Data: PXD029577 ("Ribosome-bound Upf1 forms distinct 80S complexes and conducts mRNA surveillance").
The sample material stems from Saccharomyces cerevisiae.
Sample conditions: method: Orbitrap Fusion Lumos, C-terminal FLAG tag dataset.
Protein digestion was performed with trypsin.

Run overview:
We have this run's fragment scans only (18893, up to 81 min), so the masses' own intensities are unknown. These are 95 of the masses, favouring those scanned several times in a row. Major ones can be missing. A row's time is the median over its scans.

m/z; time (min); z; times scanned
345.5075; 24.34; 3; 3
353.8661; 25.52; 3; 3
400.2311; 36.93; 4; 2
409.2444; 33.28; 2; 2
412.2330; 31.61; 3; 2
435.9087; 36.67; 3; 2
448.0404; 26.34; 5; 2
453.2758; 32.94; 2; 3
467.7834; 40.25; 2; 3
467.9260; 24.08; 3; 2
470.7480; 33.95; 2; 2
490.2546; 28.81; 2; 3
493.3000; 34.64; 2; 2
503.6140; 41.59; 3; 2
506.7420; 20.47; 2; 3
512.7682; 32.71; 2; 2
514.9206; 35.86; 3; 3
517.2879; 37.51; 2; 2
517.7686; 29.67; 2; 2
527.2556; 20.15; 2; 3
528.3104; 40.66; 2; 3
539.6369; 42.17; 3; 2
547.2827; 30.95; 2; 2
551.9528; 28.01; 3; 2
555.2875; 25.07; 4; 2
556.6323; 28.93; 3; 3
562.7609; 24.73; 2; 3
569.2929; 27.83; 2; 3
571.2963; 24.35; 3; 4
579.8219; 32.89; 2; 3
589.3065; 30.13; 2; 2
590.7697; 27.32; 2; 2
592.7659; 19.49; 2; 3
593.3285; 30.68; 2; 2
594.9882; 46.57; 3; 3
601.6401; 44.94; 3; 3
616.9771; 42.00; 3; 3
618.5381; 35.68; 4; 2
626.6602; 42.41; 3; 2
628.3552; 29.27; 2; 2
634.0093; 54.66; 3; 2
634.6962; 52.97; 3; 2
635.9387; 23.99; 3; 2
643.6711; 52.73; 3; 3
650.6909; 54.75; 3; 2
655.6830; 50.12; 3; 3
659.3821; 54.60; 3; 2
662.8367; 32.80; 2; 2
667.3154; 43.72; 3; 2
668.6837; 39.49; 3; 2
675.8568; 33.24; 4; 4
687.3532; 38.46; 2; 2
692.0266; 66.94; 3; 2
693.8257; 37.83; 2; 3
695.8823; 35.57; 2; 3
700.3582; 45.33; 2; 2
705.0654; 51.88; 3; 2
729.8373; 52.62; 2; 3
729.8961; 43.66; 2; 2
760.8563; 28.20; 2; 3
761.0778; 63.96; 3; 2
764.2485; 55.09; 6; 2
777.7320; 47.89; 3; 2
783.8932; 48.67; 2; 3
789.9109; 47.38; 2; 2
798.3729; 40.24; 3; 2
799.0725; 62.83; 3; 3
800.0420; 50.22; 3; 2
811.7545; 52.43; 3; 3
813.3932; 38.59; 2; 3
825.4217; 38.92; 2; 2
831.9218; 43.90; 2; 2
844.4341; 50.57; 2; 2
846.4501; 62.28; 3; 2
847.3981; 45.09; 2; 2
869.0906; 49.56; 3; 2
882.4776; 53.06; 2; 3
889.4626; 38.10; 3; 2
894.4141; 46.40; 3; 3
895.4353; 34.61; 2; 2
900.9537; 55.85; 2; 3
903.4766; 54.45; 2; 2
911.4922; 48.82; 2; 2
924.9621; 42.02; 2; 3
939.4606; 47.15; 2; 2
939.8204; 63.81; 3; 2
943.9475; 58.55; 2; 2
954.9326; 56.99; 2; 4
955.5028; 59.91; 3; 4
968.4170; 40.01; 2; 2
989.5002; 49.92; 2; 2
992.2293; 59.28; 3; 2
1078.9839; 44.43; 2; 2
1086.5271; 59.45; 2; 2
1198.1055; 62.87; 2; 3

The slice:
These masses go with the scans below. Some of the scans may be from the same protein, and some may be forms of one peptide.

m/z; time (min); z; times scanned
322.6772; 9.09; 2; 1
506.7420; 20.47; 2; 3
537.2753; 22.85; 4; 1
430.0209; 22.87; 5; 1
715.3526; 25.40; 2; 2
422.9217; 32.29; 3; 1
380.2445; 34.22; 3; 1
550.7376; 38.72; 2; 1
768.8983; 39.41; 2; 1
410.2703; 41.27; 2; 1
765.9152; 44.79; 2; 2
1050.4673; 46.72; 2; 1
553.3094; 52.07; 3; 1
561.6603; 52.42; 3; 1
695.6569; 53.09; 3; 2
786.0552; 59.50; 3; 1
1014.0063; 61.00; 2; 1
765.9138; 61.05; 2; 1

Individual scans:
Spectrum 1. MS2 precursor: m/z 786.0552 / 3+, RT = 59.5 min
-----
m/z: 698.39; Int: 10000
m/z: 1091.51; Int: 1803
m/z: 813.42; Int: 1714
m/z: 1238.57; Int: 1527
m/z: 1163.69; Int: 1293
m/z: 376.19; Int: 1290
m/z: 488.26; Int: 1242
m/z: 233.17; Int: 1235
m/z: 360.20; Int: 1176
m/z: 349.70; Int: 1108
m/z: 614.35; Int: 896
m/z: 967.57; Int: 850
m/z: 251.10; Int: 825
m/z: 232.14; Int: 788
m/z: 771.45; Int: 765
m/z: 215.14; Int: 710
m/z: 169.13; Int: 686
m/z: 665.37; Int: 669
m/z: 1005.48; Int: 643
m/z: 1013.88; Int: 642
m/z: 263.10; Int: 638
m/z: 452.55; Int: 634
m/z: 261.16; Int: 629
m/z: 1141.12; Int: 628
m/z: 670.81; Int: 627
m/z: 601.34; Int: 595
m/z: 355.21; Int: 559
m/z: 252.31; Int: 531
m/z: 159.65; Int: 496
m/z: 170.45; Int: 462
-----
Fragment assignments:
y2 +GR	232.14
y3 +Q	360.20
y4 +Q	488.26
y5 +L	601.34
y6 +P	698.39
y6^2	349.70
y7 +D	813.42
y9 +DY	1091.51
y10 +F	1238.57
b2 +LF	261.16
b3 +D	376.19
b9	1005.48
a2	233.17
LT internal	215.14
FD internal	263.10
Best match: LFDLTTANELFDYDPLQQGR
ID confidence: firm, 99%
Next best: n/a
Source protein: ADP-ribosylation factor guanine nucleotide-exchange factor SEC7 (SEC7, P11075)

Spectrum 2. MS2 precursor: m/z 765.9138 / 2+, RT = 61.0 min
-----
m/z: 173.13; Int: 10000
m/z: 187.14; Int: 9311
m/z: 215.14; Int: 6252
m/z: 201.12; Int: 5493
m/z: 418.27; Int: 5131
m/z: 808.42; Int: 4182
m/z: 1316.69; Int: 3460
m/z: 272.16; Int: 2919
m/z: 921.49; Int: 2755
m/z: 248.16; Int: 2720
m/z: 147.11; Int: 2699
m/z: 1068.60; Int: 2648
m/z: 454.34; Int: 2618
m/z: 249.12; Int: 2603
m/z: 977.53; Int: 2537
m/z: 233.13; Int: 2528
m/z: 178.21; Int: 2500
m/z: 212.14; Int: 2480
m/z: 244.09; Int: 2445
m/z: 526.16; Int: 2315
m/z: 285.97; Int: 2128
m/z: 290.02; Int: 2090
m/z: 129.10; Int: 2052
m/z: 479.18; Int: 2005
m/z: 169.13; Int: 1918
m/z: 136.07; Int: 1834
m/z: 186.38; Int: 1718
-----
Fragment assignments:
y1 +K	147.11
y4 +TGL	418.27
y7 +FNE	808.42
y11	1316.69
b2 +TI	215.14
y1-H2O	129.10
a2	187.14
TGL internal	272.16
Best match: TIFTFIFNETGLK
ID confidence: good, 90%
Next best: n/a
Source protein: Nuclear cap-binding protein complex subunit 1 (STO1, P34160)

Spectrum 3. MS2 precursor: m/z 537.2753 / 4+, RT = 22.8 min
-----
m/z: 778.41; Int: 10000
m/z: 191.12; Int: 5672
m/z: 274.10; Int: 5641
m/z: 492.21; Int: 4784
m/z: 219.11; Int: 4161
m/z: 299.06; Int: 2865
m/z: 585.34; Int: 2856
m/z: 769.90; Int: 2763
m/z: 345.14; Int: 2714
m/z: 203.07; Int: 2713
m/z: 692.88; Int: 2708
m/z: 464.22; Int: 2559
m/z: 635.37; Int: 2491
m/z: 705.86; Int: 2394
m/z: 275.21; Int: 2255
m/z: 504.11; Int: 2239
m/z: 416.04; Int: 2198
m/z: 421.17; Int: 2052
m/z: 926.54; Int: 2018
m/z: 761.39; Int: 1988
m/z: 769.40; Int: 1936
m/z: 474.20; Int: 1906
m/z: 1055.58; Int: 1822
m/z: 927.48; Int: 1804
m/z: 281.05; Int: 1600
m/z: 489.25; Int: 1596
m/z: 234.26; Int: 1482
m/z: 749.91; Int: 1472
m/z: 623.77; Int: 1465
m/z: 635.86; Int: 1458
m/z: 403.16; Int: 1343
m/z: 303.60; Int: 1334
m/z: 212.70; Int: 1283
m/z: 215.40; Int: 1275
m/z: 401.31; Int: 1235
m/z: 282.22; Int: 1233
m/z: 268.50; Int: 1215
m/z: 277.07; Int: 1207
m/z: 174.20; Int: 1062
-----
Fragment assignments:
y2 +KK	275.21
y8	926.54
y9 +E	1055.58
y11^2 +TL	635.37
y12^2 +D	692.88
y13^2 +N	749.91
y14^2 +G	778.41
b2 +FA	219.11
b4 +SD	421.17
b5 +A	492.21
y14-H2O^2	769.40
y14-NH3^2	769.90
b4-H2O	403.16
b5-H2O	474.20
a2	191.12
a5	464.22
SD internal	203.07
ASD internal	274.10
ASDA internal	345.14
Best match: FASDAVGNDTLEHGKDTIKK
ID confidence: firm, 99%
Next best: n/a
Source protein: NAD-specific glutamate dehydrogenase (GDH2, P33327)

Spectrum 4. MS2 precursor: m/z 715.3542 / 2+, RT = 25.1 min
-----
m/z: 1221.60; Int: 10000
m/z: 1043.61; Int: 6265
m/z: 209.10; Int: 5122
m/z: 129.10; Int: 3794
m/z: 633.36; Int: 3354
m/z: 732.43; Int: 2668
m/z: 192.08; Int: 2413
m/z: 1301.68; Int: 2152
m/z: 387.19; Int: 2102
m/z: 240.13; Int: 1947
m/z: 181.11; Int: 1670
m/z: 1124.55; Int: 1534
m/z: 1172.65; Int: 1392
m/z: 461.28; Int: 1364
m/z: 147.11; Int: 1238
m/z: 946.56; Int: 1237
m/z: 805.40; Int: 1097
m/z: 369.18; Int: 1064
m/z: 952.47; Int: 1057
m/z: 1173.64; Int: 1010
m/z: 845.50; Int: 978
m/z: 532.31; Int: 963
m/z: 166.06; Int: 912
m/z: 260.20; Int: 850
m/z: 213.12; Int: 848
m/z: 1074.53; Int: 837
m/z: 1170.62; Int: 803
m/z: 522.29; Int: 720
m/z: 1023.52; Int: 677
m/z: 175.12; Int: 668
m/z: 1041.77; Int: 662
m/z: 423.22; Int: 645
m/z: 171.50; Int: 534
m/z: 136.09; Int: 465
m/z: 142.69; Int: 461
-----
Fragment assignments:
y1 +R	175.12
y7	805.40
y8 +F	952.47
y9 +A	1023.52
y10 +T	1124.55
y11 +P	1221.60
b2 +AH	209.10
a2	181.11
Best match: AHPTAFSC(+57.02)GNVIR
ID confidence: firm, 99%
Next best: n/a
Source protein: Translation initiation factor eIF2B subunit beta (GCD7, P32502)

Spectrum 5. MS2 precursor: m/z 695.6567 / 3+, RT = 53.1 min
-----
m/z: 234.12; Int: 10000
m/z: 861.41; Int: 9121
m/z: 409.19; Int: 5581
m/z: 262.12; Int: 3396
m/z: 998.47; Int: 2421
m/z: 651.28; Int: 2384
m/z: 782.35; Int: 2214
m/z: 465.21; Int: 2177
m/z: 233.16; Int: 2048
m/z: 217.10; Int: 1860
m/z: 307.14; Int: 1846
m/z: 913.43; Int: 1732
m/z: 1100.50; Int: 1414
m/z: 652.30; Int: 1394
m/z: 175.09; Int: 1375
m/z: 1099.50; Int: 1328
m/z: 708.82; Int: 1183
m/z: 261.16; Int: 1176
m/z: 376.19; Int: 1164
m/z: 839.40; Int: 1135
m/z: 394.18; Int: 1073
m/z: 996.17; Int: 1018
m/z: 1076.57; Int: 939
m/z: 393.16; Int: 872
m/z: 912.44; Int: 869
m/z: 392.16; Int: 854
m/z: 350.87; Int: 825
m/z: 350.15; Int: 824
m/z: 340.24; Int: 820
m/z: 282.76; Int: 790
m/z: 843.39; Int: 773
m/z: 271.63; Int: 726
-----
Fragment assignments:
y2 +C(+57.02)K	307.14
y3 +S	394.18
y4 +A	465.21
y6 +AD	651.28
y8 +PI	861.41
y9 +H	998.47
y10 +T	1099.50
y13^2 +DMA	708.82
y14^2 +F	782.35
y16^2 +FL	912.44
b2 +NF	262.12
b3 +F	409.19
y8-H2O	843.39
b3-NH3	392.16
b5-NH3	652.30
a2	234.12
FL-CO internal	233.16
FL internal	261.16
LFD internal	376.19
y10+i	1100.50
Best match: NFFLFDMATHPIADASC(+57.02)K
ID confidence: firm, 99%
Next best: n/a
Source protein: Vacuolar protein sorting-associated protein 74 (VPS74, Q06385)

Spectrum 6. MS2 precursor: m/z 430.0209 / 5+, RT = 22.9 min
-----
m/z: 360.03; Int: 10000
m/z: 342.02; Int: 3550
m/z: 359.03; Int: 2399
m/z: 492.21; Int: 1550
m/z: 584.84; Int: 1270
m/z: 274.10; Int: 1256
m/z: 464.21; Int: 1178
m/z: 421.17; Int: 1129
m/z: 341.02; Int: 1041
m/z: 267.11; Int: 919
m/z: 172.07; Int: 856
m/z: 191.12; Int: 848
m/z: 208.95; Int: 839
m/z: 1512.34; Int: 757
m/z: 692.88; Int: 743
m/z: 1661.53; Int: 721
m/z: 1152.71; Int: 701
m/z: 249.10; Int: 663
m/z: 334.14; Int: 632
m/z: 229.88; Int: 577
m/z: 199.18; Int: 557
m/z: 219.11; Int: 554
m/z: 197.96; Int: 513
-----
Same neutral mass as scan 3, at another charge and at about the same time. Recurring here: scan 3's b2, b4, b5 and y12^2.
Fragment assignments:
y10^2	584.84
y12^2 +DT	692.88
b2 +FA	219.11
b4 +SD	421.17
b5 +A	492.21
a2	191.12
a5	464.21
Best match: FASDAVGNDTLEHGKDTIKK
ID confidence: good, 90%
Next best: n/a
Source protein: NAD-specific glutamate dehydrogenase (GDH2, P33327)

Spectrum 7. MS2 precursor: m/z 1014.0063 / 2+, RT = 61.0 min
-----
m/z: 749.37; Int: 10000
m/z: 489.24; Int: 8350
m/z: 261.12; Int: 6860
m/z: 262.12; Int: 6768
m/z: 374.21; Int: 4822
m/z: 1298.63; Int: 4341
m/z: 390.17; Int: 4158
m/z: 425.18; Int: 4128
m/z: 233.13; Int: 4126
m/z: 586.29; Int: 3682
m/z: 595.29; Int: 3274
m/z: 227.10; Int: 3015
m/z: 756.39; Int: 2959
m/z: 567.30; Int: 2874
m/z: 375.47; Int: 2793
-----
Fragment assignments:
y5	586.29
y6 +Y	749.37
Best match: LYKNFAQIHYYHNSTK
ID confidence: tentative, 60%
Next best: n/a
Source protein: NAD-specific glutamate dehydrogenase (GDH2, P33327), if the peptide is right

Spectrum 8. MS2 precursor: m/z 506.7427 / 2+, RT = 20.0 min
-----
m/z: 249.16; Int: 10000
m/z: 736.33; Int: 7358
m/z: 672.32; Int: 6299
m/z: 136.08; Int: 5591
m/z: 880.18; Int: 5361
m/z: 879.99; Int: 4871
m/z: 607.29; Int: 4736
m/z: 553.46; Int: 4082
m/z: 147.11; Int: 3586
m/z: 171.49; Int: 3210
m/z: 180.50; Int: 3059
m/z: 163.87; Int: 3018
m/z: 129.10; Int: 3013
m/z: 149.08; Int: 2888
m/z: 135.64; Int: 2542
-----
Fragment assignments:
y1 +K	147.11
y1-H2O	129.10
Best match: KNSSGSSSMK
ID confidence: tentative, 55%
Next best: n/a
Source protein: Translation initiation factor eIF2B subunit beta (GCD7, P32502), if the peptide is right

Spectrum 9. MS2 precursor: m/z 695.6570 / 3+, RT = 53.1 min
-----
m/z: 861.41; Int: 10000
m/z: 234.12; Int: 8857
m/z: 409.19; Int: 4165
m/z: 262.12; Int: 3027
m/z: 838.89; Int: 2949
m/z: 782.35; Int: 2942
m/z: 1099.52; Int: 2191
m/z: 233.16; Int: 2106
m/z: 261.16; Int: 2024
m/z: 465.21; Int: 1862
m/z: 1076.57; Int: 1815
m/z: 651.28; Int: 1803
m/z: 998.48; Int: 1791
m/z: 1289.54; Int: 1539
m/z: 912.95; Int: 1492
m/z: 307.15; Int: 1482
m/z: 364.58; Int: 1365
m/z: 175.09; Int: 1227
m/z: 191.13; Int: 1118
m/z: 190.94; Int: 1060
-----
Same precursor as scan 5 and at about the same time. Shared peaks include scan 5's b3, y2, y4, y6, y8, y9, y10 and y14^2.
Fragment assignments:
y2 +C(+57.02)K	307.15
y4 +AS	465.21
y6 +AD	651.28
y8 +PI	861.41
y9 +H	998.48
y10 +T	1099.52
y14^2	782.35
y15^2 +L	838.89
b2 +NF	262.12
b3 +F	409.19
a2	234.12
FL-CO internal	233.16
FL internal	261.16
Best match: NFFLFDMATHPIADASC(+57.02)K
ID confidence: firm, 99%
Next best: n/a
Source protein: Vacuolar protein sorting-associated protein 74 (VPS74, Q06385)

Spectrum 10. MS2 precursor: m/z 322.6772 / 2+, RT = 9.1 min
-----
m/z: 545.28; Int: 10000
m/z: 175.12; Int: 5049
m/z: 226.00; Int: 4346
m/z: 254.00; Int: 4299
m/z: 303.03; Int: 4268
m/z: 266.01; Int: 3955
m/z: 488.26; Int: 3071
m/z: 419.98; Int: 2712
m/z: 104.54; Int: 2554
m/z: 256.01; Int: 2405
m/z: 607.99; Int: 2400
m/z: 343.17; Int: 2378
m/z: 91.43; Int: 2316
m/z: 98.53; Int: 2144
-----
Fragment assignments:
y1 +R	175.12
y6	488.26
y7 +G	545.28
Best match: VGGGGAAR
ID confidence: good, 90%
Next best: n/a
Source protein: Small ribosomal subunit protein uS7 (RPS5, P26783)

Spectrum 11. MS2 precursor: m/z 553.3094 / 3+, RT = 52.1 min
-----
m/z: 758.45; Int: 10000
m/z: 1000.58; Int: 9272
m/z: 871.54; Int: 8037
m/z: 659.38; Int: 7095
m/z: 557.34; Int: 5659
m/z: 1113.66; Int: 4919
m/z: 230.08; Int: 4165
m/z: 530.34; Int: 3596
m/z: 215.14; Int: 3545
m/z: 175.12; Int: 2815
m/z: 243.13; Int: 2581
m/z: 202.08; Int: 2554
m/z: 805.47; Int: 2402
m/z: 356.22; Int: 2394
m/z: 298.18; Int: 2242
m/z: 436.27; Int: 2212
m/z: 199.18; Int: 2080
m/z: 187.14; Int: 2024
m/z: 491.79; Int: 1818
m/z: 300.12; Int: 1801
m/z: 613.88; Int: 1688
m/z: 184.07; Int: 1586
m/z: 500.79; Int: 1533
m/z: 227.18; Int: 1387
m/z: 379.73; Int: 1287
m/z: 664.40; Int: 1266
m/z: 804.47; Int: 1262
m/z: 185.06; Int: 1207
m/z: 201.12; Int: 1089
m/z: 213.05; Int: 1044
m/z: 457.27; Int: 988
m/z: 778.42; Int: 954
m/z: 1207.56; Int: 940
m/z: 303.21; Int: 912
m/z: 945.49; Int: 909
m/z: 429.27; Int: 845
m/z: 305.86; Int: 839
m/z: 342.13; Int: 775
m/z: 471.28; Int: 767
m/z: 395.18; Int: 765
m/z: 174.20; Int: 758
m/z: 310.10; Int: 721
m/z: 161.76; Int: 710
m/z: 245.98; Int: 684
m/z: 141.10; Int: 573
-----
Fragment assignments:
y1 +R	175.12
y2 +K	303.21
y4 +NL	530.34
y5 +E	659.38
y6 +V	758.45
y6^2	379.73
y7 +I	871.54
y7^2	436.27
y8 +E	1000.58
y8^2	500.79
y9 +L	1113.66
y9^2	557.34
y10^2 +L	613.88
y11^2 +T	664.40
b2 +ND	230.08
y8-H2O^2	491.79
b2-NH3	213.05
a2	202.08
TL-CO internal	187.14
LL-CO internal	199.18
TL internal	215.14
LL internal	227.18
LE internal	243.13
LLE internal	356.22
TTLL internal	429.27
TLLE internal	457.27
Best match: NDTTLLEIVENLKR
ID confidence: firm, 99%
Next best: n/a
Source protein: NAD-specific glutamate dehydrogenase (GDH2, P33327)

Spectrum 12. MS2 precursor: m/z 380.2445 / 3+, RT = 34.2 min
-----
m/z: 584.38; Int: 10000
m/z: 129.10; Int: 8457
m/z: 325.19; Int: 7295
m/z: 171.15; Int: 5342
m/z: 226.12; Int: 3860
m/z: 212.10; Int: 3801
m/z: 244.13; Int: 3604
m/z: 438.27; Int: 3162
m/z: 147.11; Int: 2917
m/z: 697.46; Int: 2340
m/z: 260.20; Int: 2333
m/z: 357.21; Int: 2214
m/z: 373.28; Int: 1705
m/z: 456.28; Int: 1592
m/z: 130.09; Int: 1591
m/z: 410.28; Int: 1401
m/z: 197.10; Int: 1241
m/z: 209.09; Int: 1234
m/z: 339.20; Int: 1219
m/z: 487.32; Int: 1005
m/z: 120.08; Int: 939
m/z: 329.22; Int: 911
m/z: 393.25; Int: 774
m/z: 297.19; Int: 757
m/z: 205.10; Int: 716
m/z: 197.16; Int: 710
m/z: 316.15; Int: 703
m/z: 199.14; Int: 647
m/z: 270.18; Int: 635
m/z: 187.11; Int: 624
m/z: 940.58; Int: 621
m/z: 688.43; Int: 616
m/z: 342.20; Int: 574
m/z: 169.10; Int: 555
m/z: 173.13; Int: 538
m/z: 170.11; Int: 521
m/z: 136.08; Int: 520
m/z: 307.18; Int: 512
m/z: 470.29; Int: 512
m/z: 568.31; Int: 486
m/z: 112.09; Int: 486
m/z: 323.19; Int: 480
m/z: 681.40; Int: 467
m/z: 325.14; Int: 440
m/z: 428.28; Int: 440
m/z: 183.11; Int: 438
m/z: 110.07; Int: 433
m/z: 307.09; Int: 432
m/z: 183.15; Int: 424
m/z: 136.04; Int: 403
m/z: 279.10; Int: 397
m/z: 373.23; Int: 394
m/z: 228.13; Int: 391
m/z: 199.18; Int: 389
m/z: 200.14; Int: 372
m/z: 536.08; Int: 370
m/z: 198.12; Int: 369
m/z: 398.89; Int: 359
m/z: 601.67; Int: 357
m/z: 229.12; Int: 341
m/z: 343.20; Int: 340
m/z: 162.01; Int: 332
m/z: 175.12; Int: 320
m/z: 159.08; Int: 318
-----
Fragment assignments:
y1 +K	147.11
y2 +L	260.20
y3 +L	373.28
y4 +N	487.32
y5 +P	584.38
y6 +I	697.46
y8 +DK	940.58
b2 +VV	199.14
y1-H2O	129.10
y1-NH3	130.09
y4-NH3	470.29
a2	171.15
IPN internal	325.19
VDK internal	343.20
DKI internal	357.21
IPNL internal	438.27
VDKI internal	456.28
Best match: VVDKIPNLLK
ID confidence: firm, 99%
Next best: n/a
Source protein: ADP-ribosylation factor guanine nucleotide-exchange factor SEC7 (SEC7, P11075)

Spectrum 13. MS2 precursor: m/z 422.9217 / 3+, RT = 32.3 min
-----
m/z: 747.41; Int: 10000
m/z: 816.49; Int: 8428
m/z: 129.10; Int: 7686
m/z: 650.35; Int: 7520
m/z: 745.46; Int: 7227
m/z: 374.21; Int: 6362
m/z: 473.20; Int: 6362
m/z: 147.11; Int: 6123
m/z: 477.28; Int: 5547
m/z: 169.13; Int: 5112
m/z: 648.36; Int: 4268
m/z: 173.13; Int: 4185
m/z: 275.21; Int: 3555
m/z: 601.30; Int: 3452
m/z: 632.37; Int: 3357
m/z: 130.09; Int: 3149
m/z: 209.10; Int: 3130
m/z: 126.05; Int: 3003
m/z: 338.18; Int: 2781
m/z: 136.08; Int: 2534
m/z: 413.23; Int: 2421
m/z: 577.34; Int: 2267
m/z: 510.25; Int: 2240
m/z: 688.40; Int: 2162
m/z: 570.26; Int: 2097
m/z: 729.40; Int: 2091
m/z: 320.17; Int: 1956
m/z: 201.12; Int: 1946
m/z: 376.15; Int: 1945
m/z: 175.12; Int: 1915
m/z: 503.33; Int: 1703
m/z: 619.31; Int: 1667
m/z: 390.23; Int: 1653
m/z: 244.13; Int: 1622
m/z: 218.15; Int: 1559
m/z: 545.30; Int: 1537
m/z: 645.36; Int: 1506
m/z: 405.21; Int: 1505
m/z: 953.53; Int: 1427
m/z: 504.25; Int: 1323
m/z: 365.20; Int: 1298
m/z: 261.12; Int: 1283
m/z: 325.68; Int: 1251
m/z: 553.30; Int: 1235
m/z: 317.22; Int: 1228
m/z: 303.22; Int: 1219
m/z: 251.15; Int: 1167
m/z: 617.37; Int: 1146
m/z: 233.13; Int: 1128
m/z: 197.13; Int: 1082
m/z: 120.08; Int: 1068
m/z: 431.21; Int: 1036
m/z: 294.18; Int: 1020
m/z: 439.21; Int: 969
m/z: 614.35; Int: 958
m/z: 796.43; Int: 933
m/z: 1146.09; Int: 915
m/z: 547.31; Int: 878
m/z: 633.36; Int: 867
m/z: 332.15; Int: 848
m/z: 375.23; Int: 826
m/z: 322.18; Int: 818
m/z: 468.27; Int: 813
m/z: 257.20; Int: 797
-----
Fragment assignments:
y1 +K	147.11
y2 +R	303.22
y4 +SL	503.33
y5 +E	632.37
y6 +L	745.46
y7 +A	816.49
y8^2 +H	477.28
y10^2 +SL	577.34
b2 +LS	201.12
y1-H2O	129.10
y1-NH3	130.09
y5-H2O	614.35
y8-H2O^2	468.27
b6-H2O	617.37
a2	173.13
SLH-H2O internal	320.17
LHA internal	322.18
SLH internal	338.18
Best match: LSLHALESLRK
ID confidence: firm, 99%
Next best: n/a
Source protein: ADP-ribosylation factor guanine nucleotide-exchange factor SEC7 (SEC7, P11075)

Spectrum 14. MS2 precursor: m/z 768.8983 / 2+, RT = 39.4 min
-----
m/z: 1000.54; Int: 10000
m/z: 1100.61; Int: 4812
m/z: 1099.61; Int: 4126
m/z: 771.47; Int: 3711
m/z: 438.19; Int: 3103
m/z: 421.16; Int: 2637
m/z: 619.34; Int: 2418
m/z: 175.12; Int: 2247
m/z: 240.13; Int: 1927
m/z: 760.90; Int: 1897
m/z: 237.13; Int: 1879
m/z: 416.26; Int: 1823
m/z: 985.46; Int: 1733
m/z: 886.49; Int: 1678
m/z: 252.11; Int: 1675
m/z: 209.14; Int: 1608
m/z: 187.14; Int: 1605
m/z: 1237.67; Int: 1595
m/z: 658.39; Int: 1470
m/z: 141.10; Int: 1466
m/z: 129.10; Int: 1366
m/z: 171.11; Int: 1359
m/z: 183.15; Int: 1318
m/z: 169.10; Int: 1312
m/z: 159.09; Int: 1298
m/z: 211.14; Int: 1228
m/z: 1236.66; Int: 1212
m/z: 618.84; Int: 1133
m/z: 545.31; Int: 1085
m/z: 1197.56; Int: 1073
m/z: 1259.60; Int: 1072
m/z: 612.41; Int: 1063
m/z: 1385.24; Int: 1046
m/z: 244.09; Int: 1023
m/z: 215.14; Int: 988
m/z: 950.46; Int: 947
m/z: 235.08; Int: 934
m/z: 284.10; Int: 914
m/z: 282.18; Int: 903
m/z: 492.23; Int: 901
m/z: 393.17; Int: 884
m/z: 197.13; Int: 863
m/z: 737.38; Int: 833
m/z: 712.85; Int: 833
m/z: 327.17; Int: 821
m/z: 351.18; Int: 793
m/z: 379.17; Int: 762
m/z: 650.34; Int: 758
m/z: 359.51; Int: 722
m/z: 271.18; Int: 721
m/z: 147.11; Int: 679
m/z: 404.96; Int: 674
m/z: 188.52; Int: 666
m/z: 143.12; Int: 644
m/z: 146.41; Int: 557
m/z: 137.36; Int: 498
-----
Fragment assignments:
y1 +R	175.12
y3 +QI	416.26
y4 +E	545.31
y5 +I	658.39
y6 +L	771.47
y8 +ND	1000.54
y9 +V	1099.61
y10 +H	1236.66
y10^2	618.84
b3 +WNH	438.19
y2-NH3	271.18
b2-NH3	284.10
b3-NH3	421.16
HV-CO internal	209.14
HV internal	237.13
NH internal	252.11
NHV internal	351.18
immonium W	159.09
y9+i	1100.61
y10+i	1237.67
Best match: WNHVNDLIEQIR
ID confidence: firm, 99%
Next best: n/a
Source protein: Translation initiation factor eIF2B subunit beta (GCD7, P32502)

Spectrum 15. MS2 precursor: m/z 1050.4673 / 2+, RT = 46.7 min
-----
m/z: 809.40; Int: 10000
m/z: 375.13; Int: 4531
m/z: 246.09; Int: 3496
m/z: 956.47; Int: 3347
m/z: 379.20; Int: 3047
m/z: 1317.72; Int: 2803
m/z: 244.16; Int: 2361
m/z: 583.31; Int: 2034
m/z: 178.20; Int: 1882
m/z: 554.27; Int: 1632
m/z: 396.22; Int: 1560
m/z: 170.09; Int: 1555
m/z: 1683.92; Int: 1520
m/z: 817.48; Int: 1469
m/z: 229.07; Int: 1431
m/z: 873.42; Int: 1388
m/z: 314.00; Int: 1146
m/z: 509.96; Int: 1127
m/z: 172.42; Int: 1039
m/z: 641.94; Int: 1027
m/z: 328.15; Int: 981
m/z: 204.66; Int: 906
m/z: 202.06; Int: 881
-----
Fragment assignments:
y5	583.31
y7 +PE	809.40
y8 +F	956.47
b2 +NM	246.09
b3 +E	375.13
b2-NH3	229.07
Best match: NMELSYNEYFPETTSFK
ID confidence: good, 90%
Next best: n/a
Source protein: Vacuolar protein sorting-associated protein 74 (VPS74, Q06385)

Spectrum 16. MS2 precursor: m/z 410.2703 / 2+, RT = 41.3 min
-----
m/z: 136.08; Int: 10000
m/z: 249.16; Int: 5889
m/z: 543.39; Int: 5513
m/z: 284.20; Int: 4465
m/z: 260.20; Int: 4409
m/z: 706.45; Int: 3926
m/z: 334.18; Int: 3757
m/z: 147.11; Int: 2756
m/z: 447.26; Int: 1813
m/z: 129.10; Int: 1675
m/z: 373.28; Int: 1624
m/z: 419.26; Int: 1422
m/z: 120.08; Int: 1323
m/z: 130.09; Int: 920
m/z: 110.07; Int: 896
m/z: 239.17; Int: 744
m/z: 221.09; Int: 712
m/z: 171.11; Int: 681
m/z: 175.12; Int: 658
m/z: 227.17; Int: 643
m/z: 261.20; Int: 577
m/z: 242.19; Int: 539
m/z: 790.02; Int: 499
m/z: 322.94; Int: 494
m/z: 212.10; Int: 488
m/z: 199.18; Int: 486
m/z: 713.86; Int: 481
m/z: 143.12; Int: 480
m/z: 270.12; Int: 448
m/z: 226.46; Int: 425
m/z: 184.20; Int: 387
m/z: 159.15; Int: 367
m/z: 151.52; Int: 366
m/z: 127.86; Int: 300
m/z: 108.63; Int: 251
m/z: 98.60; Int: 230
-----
Fragment assignments:
y1 +K	147.11
y2 +L	260.20
y3 +L	373.28
y5 +GL	543.39
y6 +Y	706.45
b3 +LYG	334.18
b4 +L	447.26
y1-H2O	129.10
y1-NH3	130.09
y2-H2O	242.19
a2	249.16
a4	419.26
GL-CO internal	143.12
GL internal	171.11
LL-CO internal	199.18
YG internal	221.09
LL internal	227.17
GLL internal	284.20
immonium Y	136.08
Best match: LYGLLLK
ID confidence: good, 95%
Next best: n/a
Source protein: NAD-specific glutamate dehydrogenase (GDH2, P33327)

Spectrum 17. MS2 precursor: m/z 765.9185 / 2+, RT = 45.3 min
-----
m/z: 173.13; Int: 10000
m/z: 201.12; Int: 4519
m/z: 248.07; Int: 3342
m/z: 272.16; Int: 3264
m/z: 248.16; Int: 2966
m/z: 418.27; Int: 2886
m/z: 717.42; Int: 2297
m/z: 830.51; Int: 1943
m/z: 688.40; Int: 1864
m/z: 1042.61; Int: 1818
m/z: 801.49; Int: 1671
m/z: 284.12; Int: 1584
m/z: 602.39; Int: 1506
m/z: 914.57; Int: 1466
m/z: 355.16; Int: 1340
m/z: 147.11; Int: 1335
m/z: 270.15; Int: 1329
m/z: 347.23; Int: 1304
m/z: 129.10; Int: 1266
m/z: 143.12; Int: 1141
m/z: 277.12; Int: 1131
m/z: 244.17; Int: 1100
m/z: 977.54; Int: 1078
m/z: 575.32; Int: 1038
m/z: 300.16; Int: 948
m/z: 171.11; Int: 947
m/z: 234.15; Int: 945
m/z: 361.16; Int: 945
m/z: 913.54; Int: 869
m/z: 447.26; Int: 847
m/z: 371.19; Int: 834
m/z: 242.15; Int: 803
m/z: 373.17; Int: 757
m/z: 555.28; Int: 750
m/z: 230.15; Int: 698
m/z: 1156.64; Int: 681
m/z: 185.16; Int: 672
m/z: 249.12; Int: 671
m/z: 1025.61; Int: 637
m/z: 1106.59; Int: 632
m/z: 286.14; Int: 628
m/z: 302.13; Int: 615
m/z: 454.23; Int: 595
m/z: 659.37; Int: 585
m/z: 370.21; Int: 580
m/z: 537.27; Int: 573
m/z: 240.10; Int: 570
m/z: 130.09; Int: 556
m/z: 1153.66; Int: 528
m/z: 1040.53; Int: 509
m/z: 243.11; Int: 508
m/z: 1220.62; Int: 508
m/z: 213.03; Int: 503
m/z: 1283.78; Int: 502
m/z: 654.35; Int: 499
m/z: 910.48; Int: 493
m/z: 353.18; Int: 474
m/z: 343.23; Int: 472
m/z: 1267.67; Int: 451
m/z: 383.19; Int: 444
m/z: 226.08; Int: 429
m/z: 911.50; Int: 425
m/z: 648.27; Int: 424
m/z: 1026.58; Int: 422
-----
Fragment assignments:
y1 +K	147.11
y2 +S	234.15
y4 +NV	447.26
y5 +Q	575.32
y6 +L	688.40
y7 +I	801.49
y8 +L	914.57
y11 +LQQ	1283.78
b2 +SC(+57.02)	248.07
b3 +L	361.16
y1-H2O	129.10
y1-NH3	130.09
y9-NH3	1025.61
y10-NH3	1153.66
LQQ internal	370.21
Best match: SC(+57.02)LQQLILQNVSK
ID confidence: firm, 99%
Next best: n/a
Source protein: ADP-ribosylation factor guanine nucleotide-exchange factor SEC7 (SEC7, P11075)

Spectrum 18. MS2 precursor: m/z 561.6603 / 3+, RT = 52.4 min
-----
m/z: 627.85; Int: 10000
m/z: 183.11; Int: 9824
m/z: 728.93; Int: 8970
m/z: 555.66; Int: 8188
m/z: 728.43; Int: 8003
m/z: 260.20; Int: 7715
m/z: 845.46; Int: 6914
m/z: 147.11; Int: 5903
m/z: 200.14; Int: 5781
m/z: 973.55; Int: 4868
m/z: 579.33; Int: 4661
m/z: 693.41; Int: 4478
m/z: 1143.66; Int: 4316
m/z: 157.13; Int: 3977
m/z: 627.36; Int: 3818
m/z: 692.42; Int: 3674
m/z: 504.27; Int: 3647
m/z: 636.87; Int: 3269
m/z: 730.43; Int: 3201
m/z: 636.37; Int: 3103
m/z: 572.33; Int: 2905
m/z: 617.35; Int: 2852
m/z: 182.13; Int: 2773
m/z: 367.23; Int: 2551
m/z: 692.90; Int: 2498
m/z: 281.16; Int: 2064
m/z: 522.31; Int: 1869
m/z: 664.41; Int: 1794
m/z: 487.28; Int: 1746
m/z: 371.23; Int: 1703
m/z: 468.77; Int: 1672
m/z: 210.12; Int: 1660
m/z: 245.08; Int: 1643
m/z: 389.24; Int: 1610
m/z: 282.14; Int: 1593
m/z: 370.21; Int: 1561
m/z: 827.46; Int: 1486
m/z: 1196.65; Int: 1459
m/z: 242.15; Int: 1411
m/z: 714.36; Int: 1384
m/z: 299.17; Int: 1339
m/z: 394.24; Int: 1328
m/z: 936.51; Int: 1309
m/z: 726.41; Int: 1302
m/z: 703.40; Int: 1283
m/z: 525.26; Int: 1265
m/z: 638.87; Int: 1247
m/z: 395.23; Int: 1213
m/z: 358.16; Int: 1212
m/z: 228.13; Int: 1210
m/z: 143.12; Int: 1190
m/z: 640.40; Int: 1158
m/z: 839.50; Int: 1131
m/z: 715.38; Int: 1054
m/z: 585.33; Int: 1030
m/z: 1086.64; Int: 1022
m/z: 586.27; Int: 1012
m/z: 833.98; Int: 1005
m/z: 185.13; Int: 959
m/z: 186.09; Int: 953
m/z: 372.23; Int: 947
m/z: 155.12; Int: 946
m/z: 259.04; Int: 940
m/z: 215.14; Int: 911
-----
Fragment assignments:
y1 +K	147.11
y2 +I	260.20
y3 +E	389.24
y4 +D	504.27
y5 +I	617.35
y6 +L	730.43
y7 +D	845.46
y8 +K	973.55
y8^2	487.28
y9 +I	1086.64
y10 +G	1143.66
y10^2	572.33
y11^2 +Q	636.37
y12^2 +I	692.90
y13^2 +A	728.43
b2 +QV	228.13
b3 +A	299.17
y3-H2O	371.23
y7-H2O	827.46
y11-H2O^2	627.36
y11-NH3^2	627.85
b2-H2O	210.12
b3-H2O	281.16
b3-NH3	282.14
b4-H2O	394.24
b4-NH3	395.23
b5-H2O	522.31
b6-H2O	579.33
b7-H2O	692.42
b9-NH3	936.51
b12-H2O^2	638.87
a2	200.14
p-H2O^3	555.66
AI-CO internal	157.13
AI internal	185.13
QG internal	186.09
IQ internal	242.15
DE internal	245.08
IDE internal	358.16
AIQG internal	370.21
y11^2+i	636.87
y13^2+i	728.93
Best match: QVAIQGIKDLIDEIK
ID confidence: firm, 99%
Next best: n/a
Source protein: Translation initiation factor eIF2B subunit beta (GCD7, P32502)

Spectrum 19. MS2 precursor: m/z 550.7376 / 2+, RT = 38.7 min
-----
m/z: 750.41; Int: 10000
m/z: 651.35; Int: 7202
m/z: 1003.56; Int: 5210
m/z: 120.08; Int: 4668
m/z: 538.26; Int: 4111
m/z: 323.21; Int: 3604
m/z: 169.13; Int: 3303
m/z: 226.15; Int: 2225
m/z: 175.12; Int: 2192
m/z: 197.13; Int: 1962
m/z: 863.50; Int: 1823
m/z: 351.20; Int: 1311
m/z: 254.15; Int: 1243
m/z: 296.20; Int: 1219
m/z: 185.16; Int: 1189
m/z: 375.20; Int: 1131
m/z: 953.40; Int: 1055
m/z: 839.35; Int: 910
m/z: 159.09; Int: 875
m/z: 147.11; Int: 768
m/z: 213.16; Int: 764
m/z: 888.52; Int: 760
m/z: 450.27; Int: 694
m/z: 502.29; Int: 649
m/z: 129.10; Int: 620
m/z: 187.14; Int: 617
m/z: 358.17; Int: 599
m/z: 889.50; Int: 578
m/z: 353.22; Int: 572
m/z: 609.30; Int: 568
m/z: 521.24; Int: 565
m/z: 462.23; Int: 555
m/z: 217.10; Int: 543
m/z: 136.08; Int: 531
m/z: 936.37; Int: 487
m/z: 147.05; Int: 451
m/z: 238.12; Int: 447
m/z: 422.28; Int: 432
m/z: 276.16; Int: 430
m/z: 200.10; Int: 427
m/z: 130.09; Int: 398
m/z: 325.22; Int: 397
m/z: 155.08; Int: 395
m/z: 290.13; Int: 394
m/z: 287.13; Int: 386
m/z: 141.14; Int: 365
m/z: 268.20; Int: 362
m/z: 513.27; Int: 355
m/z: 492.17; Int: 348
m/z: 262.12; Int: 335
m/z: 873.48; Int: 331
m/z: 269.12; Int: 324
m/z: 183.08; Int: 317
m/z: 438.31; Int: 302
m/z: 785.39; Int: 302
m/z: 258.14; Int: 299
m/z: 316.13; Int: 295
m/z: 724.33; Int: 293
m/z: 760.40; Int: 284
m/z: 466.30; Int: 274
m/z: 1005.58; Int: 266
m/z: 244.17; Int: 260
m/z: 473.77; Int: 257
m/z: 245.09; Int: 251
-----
Fragment assignments:
y1 +K	147.11
y2 +E	276.16
y3 +W	462.23
y4 +F	609.30
y5 +D	724.33
y6 +D	839.35
y7 +N	953.40
b2 +FN	262.12
b4 +DD	492.17
y1-H2O	129.10
y1-NH3	130.09
y2-H2O	258.14
b2-NH3	245.09
immonium F	120.08
immonium W	159.09
Best match: FNDDFWEK
ID confidence: firm, 99%
Next best: n/a
Source protein: ADP-ribosylation factor guanine nucleotide-exchange factor SEC7 (SEC7, P11075)

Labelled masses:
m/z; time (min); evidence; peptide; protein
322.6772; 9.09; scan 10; VGGGGAAR; RPS5
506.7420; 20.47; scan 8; KNSSGSSSMK (uncertain); GCD7, if the peptide is right
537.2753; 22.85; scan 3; FASDAVGNDTLEHGKDTIKK; GDH2
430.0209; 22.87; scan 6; FASDAVGNDTLEHGKDTIKK; GDH2
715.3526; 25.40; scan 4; AHPTAFSC(+57.02)GNVIR; GCD7
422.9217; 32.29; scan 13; LSLHALESLRK; SEC7
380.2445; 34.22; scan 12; VVDKIPNLLK; SEC7
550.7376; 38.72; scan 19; FNDDFWEK; SEC7
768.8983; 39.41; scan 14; WNHVNDLIEQIR; GCD7
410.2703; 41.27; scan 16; LYGLLLK; GDH2
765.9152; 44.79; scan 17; SC(+57.02)LQQLILQNVSK; SEC7
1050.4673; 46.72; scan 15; NMELSYNEYFPETTSFK; VPS74
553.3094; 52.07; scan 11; NDTTLLEIVENLKR; GDH2
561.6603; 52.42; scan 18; QVAIQGIKDLIDEIK; GCD7
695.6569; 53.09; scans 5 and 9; NFFLFDMATHPIADASC(+57.02)K; VPS74
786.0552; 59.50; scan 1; LFDLTTANELFDYDPLQQGR; SEC7
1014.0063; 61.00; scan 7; LYKNFAQIHYYHNSTK (uncertain); GDH2, if the peptide is right
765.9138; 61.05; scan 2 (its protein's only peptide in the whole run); TIFTFIFNETGLK; STO1 (rests on one peptide)

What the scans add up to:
- Scans 1, 12, 13, 17 and 19: 5 peptides of ADP-ribosylation factor guanine nucleotide-exchange factor SEC7 (SEC7, P11075). These scans cover residues 1488-1498, 1573-1580, 1662-1674, 1690-1709 and 1882-1891 of its 2009 residues.
- Scans 3, 6, 11 and 16: 3 peptides of NAD-specific glutamate dehydrogenase (GDH2, P33327). These scans cover residues 148-167, 259-265 and 421-434 of its 1092 residues. Scan 7 may belong here too.
- Scans 4, 14 and 18: 3 peptides of Translation initiation factor eIF2B subunit beta (GCD7, P32502). These scans cover residues 57-68, 77-89 and 152-166 of its 381 residues. Scan 8 may belong here too.
- Scans 5, 9 and 15: 2 peptides of Vacuolar protein sorting-associated protein 74 (VPS74, Q06385). These scans cover residues 200-217 and 232-248 of its 345 residues.